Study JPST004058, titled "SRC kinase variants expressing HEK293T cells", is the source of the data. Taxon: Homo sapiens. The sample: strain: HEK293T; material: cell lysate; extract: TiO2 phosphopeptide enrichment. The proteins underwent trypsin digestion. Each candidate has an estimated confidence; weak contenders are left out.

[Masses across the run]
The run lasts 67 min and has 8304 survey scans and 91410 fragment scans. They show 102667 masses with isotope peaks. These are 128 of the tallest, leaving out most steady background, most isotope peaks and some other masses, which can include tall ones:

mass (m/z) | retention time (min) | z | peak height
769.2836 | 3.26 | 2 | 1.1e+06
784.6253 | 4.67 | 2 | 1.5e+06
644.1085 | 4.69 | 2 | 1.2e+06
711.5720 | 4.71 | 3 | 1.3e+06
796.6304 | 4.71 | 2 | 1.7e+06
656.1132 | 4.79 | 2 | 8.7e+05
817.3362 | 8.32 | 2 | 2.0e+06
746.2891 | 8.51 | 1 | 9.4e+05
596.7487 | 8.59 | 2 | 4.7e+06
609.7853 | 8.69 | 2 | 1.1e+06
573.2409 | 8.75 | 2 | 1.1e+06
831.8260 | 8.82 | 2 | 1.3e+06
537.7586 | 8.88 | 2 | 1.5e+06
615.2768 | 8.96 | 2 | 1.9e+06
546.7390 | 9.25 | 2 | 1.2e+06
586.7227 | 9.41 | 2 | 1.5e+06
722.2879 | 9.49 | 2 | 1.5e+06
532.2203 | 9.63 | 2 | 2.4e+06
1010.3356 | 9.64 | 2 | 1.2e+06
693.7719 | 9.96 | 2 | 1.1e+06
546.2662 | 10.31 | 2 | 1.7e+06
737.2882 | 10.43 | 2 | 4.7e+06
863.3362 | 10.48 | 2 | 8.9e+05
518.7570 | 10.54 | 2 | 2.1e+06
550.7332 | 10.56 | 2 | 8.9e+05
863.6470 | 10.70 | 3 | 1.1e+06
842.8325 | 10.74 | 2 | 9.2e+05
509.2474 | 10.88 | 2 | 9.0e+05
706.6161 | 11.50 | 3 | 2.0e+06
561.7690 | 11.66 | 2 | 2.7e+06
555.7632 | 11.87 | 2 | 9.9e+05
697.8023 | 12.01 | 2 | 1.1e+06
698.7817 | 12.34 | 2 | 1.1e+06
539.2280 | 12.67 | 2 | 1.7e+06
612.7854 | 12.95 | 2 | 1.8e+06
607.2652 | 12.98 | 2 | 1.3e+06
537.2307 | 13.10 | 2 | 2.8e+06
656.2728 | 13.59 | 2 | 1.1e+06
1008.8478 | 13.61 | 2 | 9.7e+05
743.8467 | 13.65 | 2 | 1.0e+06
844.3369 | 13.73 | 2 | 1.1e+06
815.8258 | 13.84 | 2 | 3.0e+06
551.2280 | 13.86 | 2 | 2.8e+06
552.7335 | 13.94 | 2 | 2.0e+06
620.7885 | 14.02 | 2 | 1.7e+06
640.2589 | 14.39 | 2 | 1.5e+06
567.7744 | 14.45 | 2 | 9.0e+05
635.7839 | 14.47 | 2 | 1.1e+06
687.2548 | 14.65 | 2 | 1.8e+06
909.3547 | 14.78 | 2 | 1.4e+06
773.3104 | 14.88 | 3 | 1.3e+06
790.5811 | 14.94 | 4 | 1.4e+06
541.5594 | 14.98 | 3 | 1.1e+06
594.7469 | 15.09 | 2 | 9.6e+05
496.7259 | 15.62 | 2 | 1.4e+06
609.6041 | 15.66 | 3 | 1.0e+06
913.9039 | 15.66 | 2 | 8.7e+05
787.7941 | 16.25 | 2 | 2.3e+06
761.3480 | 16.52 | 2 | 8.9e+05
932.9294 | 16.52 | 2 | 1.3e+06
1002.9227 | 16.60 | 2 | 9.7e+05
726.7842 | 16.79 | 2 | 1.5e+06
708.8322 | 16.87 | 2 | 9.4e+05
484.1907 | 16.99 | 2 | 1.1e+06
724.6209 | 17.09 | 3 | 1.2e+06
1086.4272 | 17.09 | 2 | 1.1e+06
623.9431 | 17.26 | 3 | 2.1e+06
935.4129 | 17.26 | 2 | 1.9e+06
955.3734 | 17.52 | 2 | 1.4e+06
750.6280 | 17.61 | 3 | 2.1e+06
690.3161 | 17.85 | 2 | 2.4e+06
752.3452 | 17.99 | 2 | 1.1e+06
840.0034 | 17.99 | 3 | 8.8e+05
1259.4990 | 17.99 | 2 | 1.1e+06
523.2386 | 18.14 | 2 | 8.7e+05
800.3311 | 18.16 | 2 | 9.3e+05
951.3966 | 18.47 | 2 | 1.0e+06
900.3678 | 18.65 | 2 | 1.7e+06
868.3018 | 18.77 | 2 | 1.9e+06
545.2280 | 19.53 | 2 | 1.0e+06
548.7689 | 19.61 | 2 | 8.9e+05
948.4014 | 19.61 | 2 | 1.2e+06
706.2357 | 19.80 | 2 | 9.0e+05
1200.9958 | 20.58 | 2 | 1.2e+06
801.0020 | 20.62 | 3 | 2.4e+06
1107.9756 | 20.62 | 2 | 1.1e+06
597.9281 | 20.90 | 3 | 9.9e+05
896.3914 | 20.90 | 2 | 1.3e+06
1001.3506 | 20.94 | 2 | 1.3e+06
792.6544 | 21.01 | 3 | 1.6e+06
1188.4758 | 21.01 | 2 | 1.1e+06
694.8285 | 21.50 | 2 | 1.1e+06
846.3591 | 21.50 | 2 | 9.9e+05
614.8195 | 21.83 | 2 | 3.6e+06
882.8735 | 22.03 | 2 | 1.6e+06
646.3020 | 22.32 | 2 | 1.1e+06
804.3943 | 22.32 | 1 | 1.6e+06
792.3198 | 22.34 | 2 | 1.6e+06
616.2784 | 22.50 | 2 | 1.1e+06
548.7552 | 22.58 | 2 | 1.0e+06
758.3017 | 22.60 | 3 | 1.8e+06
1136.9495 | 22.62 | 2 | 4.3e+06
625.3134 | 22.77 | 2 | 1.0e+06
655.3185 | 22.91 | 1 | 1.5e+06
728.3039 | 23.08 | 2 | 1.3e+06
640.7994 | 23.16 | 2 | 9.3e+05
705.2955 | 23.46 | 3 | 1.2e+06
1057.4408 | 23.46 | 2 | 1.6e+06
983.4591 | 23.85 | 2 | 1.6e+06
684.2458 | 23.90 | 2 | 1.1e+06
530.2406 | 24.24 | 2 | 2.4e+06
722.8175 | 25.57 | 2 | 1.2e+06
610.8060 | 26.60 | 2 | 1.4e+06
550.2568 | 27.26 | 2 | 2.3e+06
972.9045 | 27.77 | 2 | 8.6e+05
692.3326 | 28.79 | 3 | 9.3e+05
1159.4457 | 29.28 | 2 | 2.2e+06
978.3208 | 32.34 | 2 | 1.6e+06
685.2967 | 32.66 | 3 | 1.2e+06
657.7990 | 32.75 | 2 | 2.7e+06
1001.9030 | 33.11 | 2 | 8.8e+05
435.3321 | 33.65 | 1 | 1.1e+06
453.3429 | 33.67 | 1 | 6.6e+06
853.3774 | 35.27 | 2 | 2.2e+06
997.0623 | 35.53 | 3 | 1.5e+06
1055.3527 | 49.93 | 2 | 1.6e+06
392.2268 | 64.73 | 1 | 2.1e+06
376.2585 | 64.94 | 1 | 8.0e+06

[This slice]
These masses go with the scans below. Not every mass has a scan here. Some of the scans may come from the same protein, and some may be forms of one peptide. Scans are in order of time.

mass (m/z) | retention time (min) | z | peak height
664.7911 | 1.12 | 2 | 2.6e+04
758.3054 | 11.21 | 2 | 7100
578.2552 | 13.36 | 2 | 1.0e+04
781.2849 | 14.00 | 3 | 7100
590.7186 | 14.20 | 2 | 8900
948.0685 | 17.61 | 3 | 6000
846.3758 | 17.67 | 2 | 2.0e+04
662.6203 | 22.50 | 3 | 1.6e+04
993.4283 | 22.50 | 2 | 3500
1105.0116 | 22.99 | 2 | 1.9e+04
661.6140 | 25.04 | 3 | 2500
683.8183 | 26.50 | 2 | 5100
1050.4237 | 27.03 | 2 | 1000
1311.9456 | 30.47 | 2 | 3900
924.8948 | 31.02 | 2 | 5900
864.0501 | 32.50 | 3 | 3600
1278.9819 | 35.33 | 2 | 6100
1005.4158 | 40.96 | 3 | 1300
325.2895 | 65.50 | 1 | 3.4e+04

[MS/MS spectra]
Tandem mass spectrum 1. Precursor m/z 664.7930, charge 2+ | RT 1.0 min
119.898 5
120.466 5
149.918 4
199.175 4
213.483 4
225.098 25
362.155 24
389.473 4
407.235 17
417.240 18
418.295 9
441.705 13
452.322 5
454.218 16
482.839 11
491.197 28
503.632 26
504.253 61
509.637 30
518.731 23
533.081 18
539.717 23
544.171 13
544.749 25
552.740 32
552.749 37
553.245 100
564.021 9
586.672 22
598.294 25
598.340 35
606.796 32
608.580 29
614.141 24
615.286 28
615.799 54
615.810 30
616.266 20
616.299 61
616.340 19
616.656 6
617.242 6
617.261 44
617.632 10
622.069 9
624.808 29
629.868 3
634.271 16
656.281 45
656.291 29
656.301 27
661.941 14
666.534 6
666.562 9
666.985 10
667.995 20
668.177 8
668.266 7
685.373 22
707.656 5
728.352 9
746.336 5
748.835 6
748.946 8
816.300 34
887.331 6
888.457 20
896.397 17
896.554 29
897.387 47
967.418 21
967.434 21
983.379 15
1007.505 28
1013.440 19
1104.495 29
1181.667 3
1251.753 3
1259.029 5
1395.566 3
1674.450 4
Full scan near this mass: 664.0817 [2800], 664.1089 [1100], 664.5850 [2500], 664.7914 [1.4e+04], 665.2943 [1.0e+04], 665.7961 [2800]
Peak labels: 417.240 [y5], 896.397 [y9], 967.418 [y10 +A], 1104.495 [y11 +H], 552.749 [y11(2+)], 225.098 [b2 +SH], 362.155 [b3 +H], 634.271 [b6 +ANS], 983.379 [b9 +PT[+79.9663]A], 616.266 [b6-H2O], 617.242 [b6-NH3], 1013.440 [b11-H3PO4], 615.799 [p-H3PO4(2+)], 656.281 [p-NH3(2+)], 616.299 [p-H3PO4(2+) isotope]
Suggested sequence: SHHANSPT[+79.9663]AGAAK (90%); alternatively SHHANS[+79.9663]PTAGAAK (5%)
The peaks do not settle the modification site.
Source protein: Microtubule-associated protein RP/EB family member 2 (MAPRE2, Q15555)

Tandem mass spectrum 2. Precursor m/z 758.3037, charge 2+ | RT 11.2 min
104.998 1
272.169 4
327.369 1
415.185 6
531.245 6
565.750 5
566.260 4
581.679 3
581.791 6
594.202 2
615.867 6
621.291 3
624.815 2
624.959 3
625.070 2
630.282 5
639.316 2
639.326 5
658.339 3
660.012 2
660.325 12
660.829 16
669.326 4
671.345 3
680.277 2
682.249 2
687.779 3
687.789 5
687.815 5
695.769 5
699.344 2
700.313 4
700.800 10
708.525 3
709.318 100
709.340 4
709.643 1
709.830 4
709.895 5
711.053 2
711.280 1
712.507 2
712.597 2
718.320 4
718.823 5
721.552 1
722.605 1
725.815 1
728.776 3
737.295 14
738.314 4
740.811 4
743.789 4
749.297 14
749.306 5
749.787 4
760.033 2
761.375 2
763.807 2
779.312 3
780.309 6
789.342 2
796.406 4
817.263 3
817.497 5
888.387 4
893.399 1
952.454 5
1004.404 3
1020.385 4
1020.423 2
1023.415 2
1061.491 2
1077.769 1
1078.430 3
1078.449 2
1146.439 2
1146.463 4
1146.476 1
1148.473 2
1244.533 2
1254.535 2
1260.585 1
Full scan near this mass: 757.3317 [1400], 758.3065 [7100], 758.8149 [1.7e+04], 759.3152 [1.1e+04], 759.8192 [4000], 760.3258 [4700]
Peak labels: 272.169 [y2 +PR], 680.277 [y6], 737.295 [y7 +G], 893.399 [y8 +R], 1061.491 [y10 +PA], 531.245 [y10(2+)], 779.312 [b7], 1020.423 [b10 +GPS], 639.316 [y7-H3PO4], 565.750 [y11-H3PO4(2+)], 630.282 [y12-H3PO4(2+)], 1146.463 [b12-H3PO4], 709.318 [p-H3PO4(2+)], 749.297 [p-H2O(2+)], 749.787 [p-NH3(2+)]
Suggested sequence: ASES[+79.9663]PARGPSGS[+79.9663]PR (95%)
Source protein: Cytoplasmic dynein 1 light intermediate chain 2 (DYNC1LI2, O43237)

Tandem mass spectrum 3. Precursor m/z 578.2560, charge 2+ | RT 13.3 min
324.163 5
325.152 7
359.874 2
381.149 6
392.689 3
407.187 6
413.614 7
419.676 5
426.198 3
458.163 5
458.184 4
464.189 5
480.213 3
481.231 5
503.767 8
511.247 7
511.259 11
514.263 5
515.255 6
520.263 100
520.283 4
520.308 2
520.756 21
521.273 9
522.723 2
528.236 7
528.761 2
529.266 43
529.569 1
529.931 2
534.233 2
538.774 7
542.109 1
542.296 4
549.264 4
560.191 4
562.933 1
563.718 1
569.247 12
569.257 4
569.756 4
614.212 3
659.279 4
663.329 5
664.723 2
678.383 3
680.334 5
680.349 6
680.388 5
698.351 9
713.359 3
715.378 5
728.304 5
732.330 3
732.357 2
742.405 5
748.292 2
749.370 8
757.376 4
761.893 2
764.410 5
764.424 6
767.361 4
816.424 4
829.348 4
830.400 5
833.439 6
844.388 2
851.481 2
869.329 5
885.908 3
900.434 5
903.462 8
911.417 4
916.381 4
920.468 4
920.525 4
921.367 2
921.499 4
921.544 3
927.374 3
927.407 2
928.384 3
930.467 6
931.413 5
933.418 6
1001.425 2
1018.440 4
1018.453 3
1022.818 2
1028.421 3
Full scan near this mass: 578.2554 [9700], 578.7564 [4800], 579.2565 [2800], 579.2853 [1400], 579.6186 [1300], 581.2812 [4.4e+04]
Peak labels: 458.163 [y4], 844.388 [y8], 931.413 [y9 +S], 1018.440 [y10 +S], 698.351 [b7], 833.439 [y9-H3PO4], 920.468 [y10-H3PO4], 1001.425 [y10-NH3], 381.149 [b4-H2O], 480.213 [b5-H2O], 680.334 [b7-H2O], 767.361 [b8-H2O], 911.417 [b10-H3PO4], 529.266 [p-H3PO4(2+)], 569.247 [p-H2O(2+)]
Suggested sequence: HSSSVSLSS[+79.9663]GK (40%); alternatively HSSSVSLS[+79.9663]SGK (35%); alternatively HSS[+79.9663]SVSLSSGK (15%)
The peaks do not settle the modification site.
Source protein: SLAIN motif-containing protein 1 (SLAIN1, Q8ND83)

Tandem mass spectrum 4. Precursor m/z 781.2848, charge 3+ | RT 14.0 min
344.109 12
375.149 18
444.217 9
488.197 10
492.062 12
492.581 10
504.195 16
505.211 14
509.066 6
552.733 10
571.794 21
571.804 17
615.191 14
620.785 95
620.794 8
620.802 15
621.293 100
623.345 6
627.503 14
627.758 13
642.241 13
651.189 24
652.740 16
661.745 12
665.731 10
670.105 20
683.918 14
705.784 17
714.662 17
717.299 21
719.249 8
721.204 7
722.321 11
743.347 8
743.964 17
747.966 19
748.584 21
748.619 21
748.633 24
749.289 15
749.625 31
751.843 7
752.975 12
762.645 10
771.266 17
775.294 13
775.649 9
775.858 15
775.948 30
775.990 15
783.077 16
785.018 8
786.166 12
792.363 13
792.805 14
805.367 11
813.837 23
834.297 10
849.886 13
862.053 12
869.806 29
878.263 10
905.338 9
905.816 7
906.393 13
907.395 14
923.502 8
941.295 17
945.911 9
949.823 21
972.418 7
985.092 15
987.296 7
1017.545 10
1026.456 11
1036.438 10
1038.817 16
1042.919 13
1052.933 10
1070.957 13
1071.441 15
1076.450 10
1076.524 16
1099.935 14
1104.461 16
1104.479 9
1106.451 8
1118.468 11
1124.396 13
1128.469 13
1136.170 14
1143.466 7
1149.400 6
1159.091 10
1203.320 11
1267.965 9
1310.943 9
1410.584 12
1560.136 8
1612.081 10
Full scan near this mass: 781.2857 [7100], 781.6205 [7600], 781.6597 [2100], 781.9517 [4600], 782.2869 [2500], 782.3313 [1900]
Peak labels: 444.217 [y4], 834.297 [y7 +DDC[+57.0215]], 905.338 [y8 +A], 1149.400 [y10 +ED], 504.195 [b9(2+)], 661.745 [b12(2+) +GEE], 719.249 [b13(2+) +D], 869.806 [b16(2+) +ADD], 949.823 [b17(2+) +C[+57.0215]], 652.740 [b12-H2O(2+)], 1410.584 [b14-H3PO4], 705.784 [b14-H3PO4(2+)], 941.295 [b17-NH3(2+)], 748.619 [p-H3PO4(3+)], 775.294 [p-H2O(3+)]
Suggested sequence: PKPDGEDTS[+79.9663]GEEDADDC[+57.0215]PGDR (35%); alternatively PKPDGEDT[+79.9663]SGEEDADDC[+57.0215]PGDR (20%)
The peaks do not settle the modification site.
Source protein: E1A-binding protein p400 (EP400, Q96L91), if the peptide is right

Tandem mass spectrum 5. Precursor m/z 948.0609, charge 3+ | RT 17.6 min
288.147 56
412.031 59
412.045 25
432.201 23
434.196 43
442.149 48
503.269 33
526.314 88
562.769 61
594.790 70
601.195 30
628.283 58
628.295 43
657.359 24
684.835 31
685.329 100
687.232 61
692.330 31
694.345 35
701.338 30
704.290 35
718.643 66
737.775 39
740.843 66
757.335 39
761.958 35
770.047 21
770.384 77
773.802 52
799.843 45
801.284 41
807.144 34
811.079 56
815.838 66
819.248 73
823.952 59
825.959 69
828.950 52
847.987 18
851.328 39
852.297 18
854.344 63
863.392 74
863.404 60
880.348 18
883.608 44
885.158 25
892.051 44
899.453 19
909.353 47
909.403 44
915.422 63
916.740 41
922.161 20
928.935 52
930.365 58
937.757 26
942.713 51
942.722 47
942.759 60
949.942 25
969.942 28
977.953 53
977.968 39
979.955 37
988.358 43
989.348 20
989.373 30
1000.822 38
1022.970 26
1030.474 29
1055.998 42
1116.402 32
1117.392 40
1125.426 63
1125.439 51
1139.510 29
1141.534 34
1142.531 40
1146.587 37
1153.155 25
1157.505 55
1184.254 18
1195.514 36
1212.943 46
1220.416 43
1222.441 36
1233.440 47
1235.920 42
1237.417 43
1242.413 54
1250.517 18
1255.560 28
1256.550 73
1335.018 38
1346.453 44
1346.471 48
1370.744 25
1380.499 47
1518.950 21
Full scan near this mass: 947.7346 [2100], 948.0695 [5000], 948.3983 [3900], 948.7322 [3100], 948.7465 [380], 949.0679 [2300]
Peak labels: 432.201 [y3 +PC[+57.0215]R], 989.348 [y8], 1117.392 [y9 +Q], 1346.471 [y11 +DN], 737.775 [y12(2+) +Q], 851.328 [y14(2+) +NL], 526.314 [b4], 770.384 [b6 +ED], 1141.534 [b9 +QEN], 1255.560 [b10 +N], 628.283 [b10(2+)], 684.835 [b11(2+) +L], 863.392 [b14(2+) +QDN], 977.953 [b16(2+) +QT], 1335.018 [y22-NH3(2+)], 1142.531 [b9 isotope]
Suggested sequence: RQLQEDQENNLQDNQTS[+79.9663]N[+0.9840]SSPC[+57.0215]R (20%); alternatively RQLQEDQENNLQDN[+0.9840]QTS[+79.9663]NSSPC[+57.0215]R (15%); alternatively RQLQEDQENNLQDNQTSNSS[+79.9663]PC[+57.0215]R selected as M+1 (5%); alternatively RQLQEDQENNLQDNQ[+0.9840]TS[+79.9663]NSSPC[+57.0215]R (5%)
Source protein: PHD finger protein 3 (PHF3, Q92576), if the peptide is right

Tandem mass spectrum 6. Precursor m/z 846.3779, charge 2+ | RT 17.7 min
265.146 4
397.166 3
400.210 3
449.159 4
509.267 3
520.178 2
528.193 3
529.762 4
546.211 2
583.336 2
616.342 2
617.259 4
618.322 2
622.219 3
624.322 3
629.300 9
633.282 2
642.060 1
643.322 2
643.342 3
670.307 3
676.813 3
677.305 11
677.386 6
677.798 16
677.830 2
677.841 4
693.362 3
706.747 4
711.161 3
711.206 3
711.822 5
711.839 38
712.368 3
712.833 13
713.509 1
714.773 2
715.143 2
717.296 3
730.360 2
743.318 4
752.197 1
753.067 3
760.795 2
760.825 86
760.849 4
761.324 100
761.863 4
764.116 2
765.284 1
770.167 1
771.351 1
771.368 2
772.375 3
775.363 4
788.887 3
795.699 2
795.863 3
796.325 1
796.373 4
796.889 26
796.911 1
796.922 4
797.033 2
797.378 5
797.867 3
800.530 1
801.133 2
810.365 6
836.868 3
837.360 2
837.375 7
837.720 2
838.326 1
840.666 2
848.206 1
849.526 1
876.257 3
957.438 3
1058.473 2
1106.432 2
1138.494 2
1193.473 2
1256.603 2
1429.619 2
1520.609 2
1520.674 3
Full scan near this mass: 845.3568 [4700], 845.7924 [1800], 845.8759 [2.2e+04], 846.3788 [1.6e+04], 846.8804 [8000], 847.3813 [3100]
Peak labels: none made
Suggested sequence: unknown

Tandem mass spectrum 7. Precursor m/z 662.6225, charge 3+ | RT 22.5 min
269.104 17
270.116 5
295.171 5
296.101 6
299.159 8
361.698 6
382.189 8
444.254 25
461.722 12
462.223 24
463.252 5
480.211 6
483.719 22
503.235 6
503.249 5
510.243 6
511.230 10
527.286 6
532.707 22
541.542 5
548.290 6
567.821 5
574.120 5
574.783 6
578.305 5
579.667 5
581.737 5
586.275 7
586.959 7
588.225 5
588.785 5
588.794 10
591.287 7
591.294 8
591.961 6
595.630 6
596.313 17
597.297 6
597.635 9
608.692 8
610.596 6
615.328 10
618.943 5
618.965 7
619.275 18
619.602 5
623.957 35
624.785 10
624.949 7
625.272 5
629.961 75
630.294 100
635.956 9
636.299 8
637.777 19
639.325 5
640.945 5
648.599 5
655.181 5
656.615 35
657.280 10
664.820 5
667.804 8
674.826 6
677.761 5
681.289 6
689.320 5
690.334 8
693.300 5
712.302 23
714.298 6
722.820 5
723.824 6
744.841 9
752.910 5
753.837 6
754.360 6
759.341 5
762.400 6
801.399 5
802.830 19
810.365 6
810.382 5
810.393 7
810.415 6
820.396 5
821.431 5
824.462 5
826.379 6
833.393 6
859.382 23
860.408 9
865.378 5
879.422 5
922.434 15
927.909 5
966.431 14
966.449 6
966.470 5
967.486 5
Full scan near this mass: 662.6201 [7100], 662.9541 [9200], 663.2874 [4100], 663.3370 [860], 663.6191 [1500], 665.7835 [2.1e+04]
Peak labels: 444.254 [y4], 625.272 [y5 +T[+79.9663]], 712.302 [y6 +S], 922.434 [y8 +PL], 461.722 [y8(2+)], 802.830 [y13(2+)], 859.382 [y14(2+) +I], 927.909 [y15(2+) +H], 269.104 [b2 +MH], 382.189 [b3 +I], 511.230 [b4 +E], 639.325 [b5 +K], 754.360 [b6 +D], 532.707 [b8(2+) +ET[+79.9663]], 637.777 [b10(2+) +PL], 681.289 [b11(2+) +S], 527.286 [y5-H3PO4], 824.462 [y8-H3PO4], 503.235 [y9-H3PO4(2+)], 689.320 [y12-H3PO4(2+)], 753.837 [y13-H3PO4(2+)], 810.393 [y14-H3PO4(2+)], 865.378 [b7-H2O], 966.431 [b8-H3PO4], 483.719 [b8-H3PO4(2+)], 588.794 [b10-H3PO4(2+)], 629.961 [p-H3PO4(3+)], 656.615 [p-H2O(3+)], 630.294 [p-H3PO4(3+) isotope]
Suggested sequence: MHIEKDET[+79.9663]PLST[+79.9663]PTAR (90%); alternatively MHIEKDET[+79.9663]PLS[+79.9663]TPTAR (10%)
The peaks do not settle the modification site.
Source protein: Dachshund homolog 1 (DACH1, Q9UI36)

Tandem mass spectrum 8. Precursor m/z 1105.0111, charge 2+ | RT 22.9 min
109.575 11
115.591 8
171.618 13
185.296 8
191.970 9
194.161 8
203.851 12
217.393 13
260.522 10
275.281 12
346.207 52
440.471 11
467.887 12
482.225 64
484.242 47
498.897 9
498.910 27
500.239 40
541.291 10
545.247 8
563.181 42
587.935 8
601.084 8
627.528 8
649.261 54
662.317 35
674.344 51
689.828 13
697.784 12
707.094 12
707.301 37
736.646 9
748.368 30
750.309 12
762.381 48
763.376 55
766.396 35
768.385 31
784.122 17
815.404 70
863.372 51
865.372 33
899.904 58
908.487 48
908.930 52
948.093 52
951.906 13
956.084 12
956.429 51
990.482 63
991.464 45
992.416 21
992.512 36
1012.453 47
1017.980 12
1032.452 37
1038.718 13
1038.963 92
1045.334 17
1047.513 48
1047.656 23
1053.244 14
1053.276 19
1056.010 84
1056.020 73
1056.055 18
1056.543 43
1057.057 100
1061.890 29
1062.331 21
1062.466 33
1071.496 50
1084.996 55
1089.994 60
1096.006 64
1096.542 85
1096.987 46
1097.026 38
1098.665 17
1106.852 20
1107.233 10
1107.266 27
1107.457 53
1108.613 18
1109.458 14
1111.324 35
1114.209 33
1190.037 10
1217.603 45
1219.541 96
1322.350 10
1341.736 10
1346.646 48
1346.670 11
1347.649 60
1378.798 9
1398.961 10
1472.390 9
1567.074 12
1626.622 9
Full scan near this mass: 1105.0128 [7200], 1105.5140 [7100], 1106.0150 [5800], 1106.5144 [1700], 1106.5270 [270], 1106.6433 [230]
Peak labels: none made
Suggested sequence: no reliable match

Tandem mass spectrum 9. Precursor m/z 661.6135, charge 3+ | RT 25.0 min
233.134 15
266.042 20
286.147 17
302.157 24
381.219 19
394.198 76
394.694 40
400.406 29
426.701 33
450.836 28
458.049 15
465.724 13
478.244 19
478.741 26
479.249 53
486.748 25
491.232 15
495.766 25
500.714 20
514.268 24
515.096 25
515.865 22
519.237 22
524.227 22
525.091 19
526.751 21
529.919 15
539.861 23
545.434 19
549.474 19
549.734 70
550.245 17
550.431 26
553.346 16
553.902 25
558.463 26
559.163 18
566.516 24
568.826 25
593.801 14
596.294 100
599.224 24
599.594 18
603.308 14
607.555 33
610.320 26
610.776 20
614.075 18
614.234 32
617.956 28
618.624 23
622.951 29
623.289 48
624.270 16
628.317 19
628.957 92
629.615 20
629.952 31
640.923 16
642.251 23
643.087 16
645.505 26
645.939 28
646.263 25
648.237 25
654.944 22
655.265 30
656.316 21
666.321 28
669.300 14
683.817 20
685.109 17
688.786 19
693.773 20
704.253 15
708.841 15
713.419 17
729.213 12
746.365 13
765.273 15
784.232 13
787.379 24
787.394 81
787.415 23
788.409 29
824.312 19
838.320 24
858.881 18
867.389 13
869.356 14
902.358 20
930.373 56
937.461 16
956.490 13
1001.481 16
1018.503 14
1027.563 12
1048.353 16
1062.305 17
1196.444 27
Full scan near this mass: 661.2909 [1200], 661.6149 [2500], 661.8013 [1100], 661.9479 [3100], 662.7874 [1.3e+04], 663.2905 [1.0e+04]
Peak labels: 603.308 [y5], 302.157 [y5(2+)], 787.394 [y7 +PS], 394.198 [y7(2+)], 478.244 [y9(2+) +PA], 693.773 [y12(2+) +S[+79.9663]PS[+79.9663]], 286.147 [b2 +ER], 1196.444 [b10], 937.461 [y9-H2O], 666.321 [b6-H3PO4], 930.373 [b8-H3PO4], 549.734 [b10-H3PO4(2+)], 628.957 [p-H3PO4(3+)]
Suggested sequence: ERVPDS[+79.9663]PS[+79.9663]PAPSLEEGR (90%)
Source protein: Dachshund homolog 1 (DACH1, Q9UI36)

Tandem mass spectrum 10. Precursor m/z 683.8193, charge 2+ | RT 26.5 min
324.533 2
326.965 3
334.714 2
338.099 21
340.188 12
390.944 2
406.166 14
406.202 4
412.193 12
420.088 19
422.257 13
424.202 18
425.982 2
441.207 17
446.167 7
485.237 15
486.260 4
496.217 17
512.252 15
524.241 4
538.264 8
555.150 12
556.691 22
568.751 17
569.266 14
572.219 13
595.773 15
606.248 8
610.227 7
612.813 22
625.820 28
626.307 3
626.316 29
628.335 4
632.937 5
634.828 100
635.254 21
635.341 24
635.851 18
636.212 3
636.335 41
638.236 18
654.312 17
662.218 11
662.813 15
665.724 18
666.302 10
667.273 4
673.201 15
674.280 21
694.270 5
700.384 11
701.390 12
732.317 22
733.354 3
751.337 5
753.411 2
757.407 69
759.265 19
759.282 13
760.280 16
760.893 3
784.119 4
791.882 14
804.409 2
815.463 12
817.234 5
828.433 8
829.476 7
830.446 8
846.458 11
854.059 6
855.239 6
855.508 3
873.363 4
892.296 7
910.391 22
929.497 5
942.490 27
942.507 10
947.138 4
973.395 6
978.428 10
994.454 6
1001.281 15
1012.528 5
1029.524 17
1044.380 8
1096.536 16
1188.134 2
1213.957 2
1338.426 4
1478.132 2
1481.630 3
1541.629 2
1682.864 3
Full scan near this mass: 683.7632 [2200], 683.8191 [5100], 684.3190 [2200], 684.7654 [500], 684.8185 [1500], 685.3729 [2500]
Peak labels: 700.384 [y6], 757.407 [y7 +G], 828.433 [y8 +A], 942.490 [y9 +N], 1029.524 [y10 +S], 610.227 [b6], 441.207 [b5-H3PO4], 512.252 [b6-H3PO4], 569.266 [b7-H3PO4], 910.391 [b10-H3PO4], 634.828 [p-H3PO4(2+)], 340.188 [int. PEI]
Suggested sequence: GS[+79.9663]LSNAGDPEIVK (95%); alternatively GSLS[+79.9663]NAGDPEIVK (5%)
The peaks do not settle the modification site.
Source protein: Nardilysin (NRDC, O43847)

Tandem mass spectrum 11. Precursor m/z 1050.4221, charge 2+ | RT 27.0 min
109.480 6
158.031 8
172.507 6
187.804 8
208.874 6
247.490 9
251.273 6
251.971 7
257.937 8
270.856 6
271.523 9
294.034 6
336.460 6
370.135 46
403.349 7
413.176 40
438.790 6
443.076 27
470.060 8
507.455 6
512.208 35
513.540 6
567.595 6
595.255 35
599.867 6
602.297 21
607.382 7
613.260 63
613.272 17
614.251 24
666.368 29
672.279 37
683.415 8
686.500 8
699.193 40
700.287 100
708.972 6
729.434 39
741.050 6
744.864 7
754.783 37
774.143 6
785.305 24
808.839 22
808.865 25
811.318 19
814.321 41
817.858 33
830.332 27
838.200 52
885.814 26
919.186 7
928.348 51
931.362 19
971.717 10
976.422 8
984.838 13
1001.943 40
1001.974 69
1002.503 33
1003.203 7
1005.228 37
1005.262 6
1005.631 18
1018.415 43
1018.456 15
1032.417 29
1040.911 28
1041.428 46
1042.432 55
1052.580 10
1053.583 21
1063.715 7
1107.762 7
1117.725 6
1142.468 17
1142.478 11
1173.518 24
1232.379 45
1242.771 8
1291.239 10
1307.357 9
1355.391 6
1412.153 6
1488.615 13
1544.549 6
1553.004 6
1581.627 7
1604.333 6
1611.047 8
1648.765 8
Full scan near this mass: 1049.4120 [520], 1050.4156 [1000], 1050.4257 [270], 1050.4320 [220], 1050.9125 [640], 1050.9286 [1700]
Peak labels: 928.348 [y7], 1041.428 [y8 +L], 1142.468 [y9 +T], 830.332 [y14(2+)], 370.135 [b4], 512.208 [b6 +AA], 613.260 [b7 +T], 700.287 [b8 +S], 1173.518 [y10-H3PO4], 595.255 [b7-H2O], 811.318 [b9-H2O], 1042.432 [y8 isotope]
Suggested sequence: [-17.0265]-QNSGAATSEETLNDS[+79.9663]LEDR (98%)
Source protein: MAX gene-associated protein (MGA, Q8IWI9)

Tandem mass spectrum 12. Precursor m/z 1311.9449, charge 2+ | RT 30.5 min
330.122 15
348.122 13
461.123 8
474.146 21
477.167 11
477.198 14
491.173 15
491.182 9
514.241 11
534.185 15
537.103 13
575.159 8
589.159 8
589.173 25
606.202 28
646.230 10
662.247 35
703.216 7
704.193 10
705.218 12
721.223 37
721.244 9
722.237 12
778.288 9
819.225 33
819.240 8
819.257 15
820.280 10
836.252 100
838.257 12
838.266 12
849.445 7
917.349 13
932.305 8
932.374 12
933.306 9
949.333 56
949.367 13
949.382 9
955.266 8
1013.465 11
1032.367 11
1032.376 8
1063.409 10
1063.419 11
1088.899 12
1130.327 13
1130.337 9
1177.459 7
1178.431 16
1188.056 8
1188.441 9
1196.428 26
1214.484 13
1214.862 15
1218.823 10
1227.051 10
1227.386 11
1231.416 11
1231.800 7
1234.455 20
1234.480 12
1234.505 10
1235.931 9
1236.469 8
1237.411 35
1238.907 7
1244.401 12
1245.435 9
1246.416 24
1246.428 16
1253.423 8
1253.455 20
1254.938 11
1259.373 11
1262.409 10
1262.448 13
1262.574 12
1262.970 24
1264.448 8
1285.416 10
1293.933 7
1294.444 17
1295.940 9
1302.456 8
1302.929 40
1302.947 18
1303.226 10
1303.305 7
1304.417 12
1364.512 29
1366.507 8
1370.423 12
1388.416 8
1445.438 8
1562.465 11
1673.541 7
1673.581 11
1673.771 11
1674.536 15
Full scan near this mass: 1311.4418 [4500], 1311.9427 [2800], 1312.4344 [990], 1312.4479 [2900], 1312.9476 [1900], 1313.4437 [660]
Peak labels: 1063.409 [y9], 1178.431 [y10 +D], 1364.512 [y12 +EG], 348.122 [b3 +MES], 477.167 [b4 +E], 534.185 [b5 +G], 662.247 [b7 +GA], 1130.337 [b11], 1259.373 [b12 +E], 1388.416 [b13 +E], 1445.438 [b14 +G], 1673.541 [b16 +DL], 474.146 [y4-H2O], 589.173 [y5-H2O], 704.193 [y6-H2O], 819.225 [y7-H2O], 932.305 [y8-H2O], 933.306 [y8-NH3], 1032.367 [b11-H3PO4], 1370.423 [b13-H2O], 1302.929 [p-H2O(2+)]
Suggested sequence: MESEGGADDS[+79.9663]AEEGDLLDDDDNED (90%)
Source protein: Heterogeneous nuclear ribonucleoproteins C1/C2 (HNRNPC, P07910)

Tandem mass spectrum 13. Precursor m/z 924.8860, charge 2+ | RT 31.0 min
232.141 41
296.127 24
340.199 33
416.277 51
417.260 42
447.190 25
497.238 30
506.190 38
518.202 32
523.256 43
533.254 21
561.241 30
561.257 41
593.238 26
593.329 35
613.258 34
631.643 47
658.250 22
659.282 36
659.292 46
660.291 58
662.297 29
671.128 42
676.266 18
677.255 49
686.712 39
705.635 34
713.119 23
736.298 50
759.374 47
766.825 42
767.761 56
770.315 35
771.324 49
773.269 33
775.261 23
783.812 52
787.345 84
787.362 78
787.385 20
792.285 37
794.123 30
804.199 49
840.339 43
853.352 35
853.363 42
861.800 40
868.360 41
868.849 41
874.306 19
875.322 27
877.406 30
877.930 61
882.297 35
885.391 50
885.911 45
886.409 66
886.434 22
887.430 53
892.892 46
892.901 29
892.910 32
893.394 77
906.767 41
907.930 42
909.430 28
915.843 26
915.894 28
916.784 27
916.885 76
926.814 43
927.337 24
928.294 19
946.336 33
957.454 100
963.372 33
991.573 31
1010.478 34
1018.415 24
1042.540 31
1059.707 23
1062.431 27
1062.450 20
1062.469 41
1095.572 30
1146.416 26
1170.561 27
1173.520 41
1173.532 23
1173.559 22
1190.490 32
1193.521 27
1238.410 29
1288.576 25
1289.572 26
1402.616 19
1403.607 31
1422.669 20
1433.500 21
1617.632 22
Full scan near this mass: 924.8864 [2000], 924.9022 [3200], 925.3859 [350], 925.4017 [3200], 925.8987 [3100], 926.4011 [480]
Peak labels: 232.141 [y2 +GR], 659.292 [y5 +Y[+79.9663]AI], 787.345 [y6 +Q], 886.409 [y7 +V], 957.454 [y8 +A], 1173.532 [y10 +DT], 1288.576 [y11 +D], 1402.616 [y12 +N], 868.360 [y15(2+) +GM[+15.9949]E], 447.190 [b4], 561.241 [b5 +N], 676.266 [b6 +D], 963.372 [b9 +DTA], 1062.450 [b10 +V], 1190.490 [b11 +Q], 1617.632 [b14 +Y[+79.9663]AI], 770.315 [y6-NH3], 497.238 [b5-CH4SO], 658.250 [b6-H2O], 773.269 [b7-H2O], 875.322 [b8-NH3], 946.336 [b9-NH3], 892.901 [p-CH4SO(2+)], 915.894 [p-H2O(2+)], 1289.572 [y11 isotope]
Suggested sequence: LGM[+15.9949]ENDDTAVQY[+79.9663]AIGR (90%)
Source protein: Cleavage stimulation factor subunit 1 (CSTF1, Q05048)

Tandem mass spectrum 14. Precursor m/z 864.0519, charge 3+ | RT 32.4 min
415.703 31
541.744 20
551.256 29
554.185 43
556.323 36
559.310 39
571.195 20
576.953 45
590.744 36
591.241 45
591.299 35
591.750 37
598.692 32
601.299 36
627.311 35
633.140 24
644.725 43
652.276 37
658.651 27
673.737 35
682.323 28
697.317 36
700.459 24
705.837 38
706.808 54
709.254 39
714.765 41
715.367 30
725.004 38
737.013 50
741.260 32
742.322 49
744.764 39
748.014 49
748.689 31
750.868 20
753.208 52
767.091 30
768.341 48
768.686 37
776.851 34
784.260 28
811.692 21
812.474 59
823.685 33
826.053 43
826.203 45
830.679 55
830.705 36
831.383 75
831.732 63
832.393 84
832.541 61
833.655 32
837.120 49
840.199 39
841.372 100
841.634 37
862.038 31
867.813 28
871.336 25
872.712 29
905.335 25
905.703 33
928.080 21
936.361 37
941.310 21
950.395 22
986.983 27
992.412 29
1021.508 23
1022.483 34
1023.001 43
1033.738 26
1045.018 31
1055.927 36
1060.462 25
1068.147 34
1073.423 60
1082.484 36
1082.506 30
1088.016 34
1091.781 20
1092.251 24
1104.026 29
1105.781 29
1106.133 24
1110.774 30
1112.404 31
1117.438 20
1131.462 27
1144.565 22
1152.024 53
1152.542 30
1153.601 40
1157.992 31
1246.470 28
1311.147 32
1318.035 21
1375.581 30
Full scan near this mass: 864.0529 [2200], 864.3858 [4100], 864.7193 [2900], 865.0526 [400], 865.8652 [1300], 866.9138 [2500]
Peak labels: 871.336 [y7], 590.744 [y10(2+) +PPD], 1152.024 [y20(2+)], 1144.565 [b11], 705.837 [b13(2+) +HE], 1157.992 [b21(2+)], 1082.506 [y10-H3PO4], 541.744 [y10-H3PO4(2+)], 551.256 [b6-H2O], 831.383 [p-H3PO4(3+)], 591.241 [y10(2+) isotope]
Suggested sequence: TGEPSPPHDILHEPPDVVS[+79.9663]DDEK (60%)
Source protein: RalA-binding protein 1 (RALBP1, Q15311), if the peptide is right

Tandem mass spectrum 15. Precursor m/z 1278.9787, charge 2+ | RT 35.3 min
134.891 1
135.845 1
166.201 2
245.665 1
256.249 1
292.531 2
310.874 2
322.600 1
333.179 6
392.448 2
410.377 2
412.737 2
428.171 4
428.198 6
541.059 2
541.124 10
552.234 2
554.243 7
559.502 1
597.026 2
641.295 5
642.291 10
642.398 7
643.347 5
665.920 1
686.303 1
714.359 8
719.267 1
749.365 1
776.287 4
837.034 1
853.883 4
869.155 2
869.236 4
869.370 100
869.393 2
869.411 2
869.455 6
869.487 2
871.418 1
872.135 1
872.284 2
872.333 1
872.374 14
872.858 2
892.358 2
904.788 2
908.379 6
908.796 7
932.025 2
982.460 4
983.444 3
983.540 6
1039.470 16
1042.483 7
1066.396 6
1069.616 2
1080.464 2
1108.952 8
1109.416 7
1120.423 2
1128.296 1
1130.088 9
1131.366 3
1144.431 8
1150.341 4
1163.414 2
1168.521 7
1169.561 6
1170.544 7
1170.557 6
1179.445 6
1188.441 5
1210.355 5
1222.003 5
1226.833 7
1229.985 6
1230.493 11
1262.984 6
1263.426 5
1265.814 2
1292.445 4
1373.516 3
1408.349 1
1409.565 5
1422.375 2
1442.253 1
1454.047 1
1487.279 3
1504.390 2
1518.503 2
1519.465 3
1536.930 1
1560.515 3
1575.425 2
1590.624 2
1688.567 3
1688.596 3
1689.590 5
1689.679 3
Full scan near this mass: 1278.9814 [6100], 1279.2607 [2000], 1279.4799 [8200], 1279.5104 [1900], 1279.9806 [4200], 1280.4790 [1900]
Peak labels: 554.243 [y4], 869.370 [y7 +PMS], 982.460 [y8 +L], 1039.470 [y9 +G], 1168.521 [y10 +E], 1144.431 [y19(2+)], 428.171 [b5], 1131.366 [b10], 1518.503 [b13 +EEE], 1688.596 [b15 +GL], 1409.565 [y12-NH3], 1179.445 [y20-NH3(2+)], 1229.985 [p-H3PO4(2+)], 1230.493 [p-H3PO4(2+) isotope], 1689.590 [b15 isotope]
Suggested sequence: [-17.0265]-QASASY[+79.9663]DSEEEEEGLPMSYDEK (80%); alternatively [-17.0265]-QASASYDS[+79.9663]EEEEEGLPMSYDEK (5%)
The peaks do not settle the modification site.
Source protein: Bromodomain-containing protein 3 (BRD3, Q15059)

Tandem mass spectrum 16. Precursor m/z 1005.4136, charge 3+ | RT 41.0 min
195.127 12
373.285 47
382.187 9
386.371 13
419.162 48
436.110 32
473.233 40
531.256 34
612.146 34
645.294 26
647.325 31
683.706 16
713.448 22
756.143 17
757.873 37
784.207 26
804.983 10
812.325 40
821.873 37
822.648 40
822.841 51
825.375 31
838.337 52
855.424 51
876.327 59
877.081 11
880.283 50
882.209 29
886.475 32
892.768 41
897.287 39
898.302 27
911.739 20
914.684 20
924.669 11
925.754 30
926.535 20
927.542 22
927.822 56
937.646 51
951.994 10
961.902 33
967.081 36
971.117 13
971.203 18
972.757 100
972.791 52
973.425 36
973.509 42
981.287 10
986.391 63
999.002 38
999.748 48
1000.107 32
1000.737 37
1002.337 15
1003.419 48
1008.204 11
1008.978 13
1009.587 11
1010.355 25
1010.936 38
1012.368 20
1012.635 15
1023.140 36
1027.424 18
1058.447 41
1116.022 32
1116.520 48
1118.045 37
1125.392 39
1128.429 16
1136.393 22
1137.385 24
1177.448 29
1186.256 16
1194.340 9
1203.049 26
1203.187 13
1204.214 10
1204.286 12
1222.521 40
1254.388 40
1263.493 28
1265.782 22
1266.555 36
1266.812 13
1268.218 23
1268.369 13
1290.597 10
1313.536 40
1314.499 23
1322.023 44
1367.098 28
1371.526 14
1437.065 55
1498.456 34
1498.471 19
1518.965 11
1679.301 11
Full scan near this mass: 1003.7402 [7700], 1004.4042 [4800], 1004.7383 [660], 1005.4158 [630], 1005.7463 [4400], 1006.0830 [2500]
Peak labels: none made
Suggested sequence: not identified

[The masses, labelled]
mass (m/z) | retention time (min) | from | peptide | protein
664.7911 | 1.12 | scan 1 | SHHANSPT[+79.9663]AGAAK (site uncertain) | MAPRE2
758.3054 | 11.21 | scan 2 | ASES[+79.9663]PARGPSGS[+79.9663]PR | DYNC1LI2
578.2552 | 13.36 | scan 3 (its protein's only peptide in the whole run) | HSSSVSLSS[+79.9663]GK (site uncertain) | SLAIN1 (rests on one peptide)
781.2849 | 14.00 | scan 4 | PKPDGEDTS[+79.9663]GEEDADDC[+57.0215]PGDR (only a guess) | EP400, if the peptide is right
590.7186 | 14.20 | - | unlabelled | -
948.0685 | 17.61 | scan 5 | RQLQEDQENNLQDNQTS[+79.9663]N[+0.9840]SSPC[+57.0215]R (only a guess) | PHF3, if the peptide is right
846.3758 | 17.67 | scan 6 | unlabelled | -
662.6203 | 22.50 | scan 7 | MHIEKDET[+79.9663]PLST[+79.9663]PTAR (site uncertain) | DACH1
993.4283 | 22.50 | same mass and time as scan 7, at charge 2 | MHIEKDET[+79.9663]PLST[+79.9663]PTAR (site uncertain) | DACH1
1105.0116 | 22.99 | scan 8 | unlabelled | -
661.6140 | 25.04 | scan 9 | ERVPDS[+79.9663]PS[+79.9663]PAPSLEEGR | DACH1
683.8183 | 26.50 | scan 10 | GS[+79.9663]LSNAGDPEIVK (site uncertain) | NRDC
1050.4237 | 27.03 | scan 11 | [-17.0265]-QNSGAATSEETLNDS[+79.9663]LEDR | MGA
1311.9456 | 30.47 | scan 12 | MESEGGADDS[+79.9663]AEEGDLLDDDDNED | HNRNPC
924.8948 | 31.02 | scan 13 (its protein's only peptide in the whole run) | LGM[+15.9949]ENDDTAVQY[+79.9663]AIGR | CSTF1 (rests on one peptide)
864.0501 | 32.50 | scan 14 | TGEPSPPHDILHEPPDVVS[+79.9663]DDEK (uncertain) | RALBP1, if the peptide is right
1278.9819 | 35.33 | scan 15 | [-17.0265]-QASASY[+79.9663]DSEEEEEGLPMSYDEK (site uncertain) | BRD3
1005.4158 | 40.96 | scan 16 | unlabelled | -
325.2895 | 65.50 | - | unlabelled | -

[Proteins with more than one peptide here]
- Scans 7 and 9: 2 peptides of Dachshund homolog 1 (DACH1, Q9UI36). These scans cover residues 486-502 and 571-586 of its 758 residues.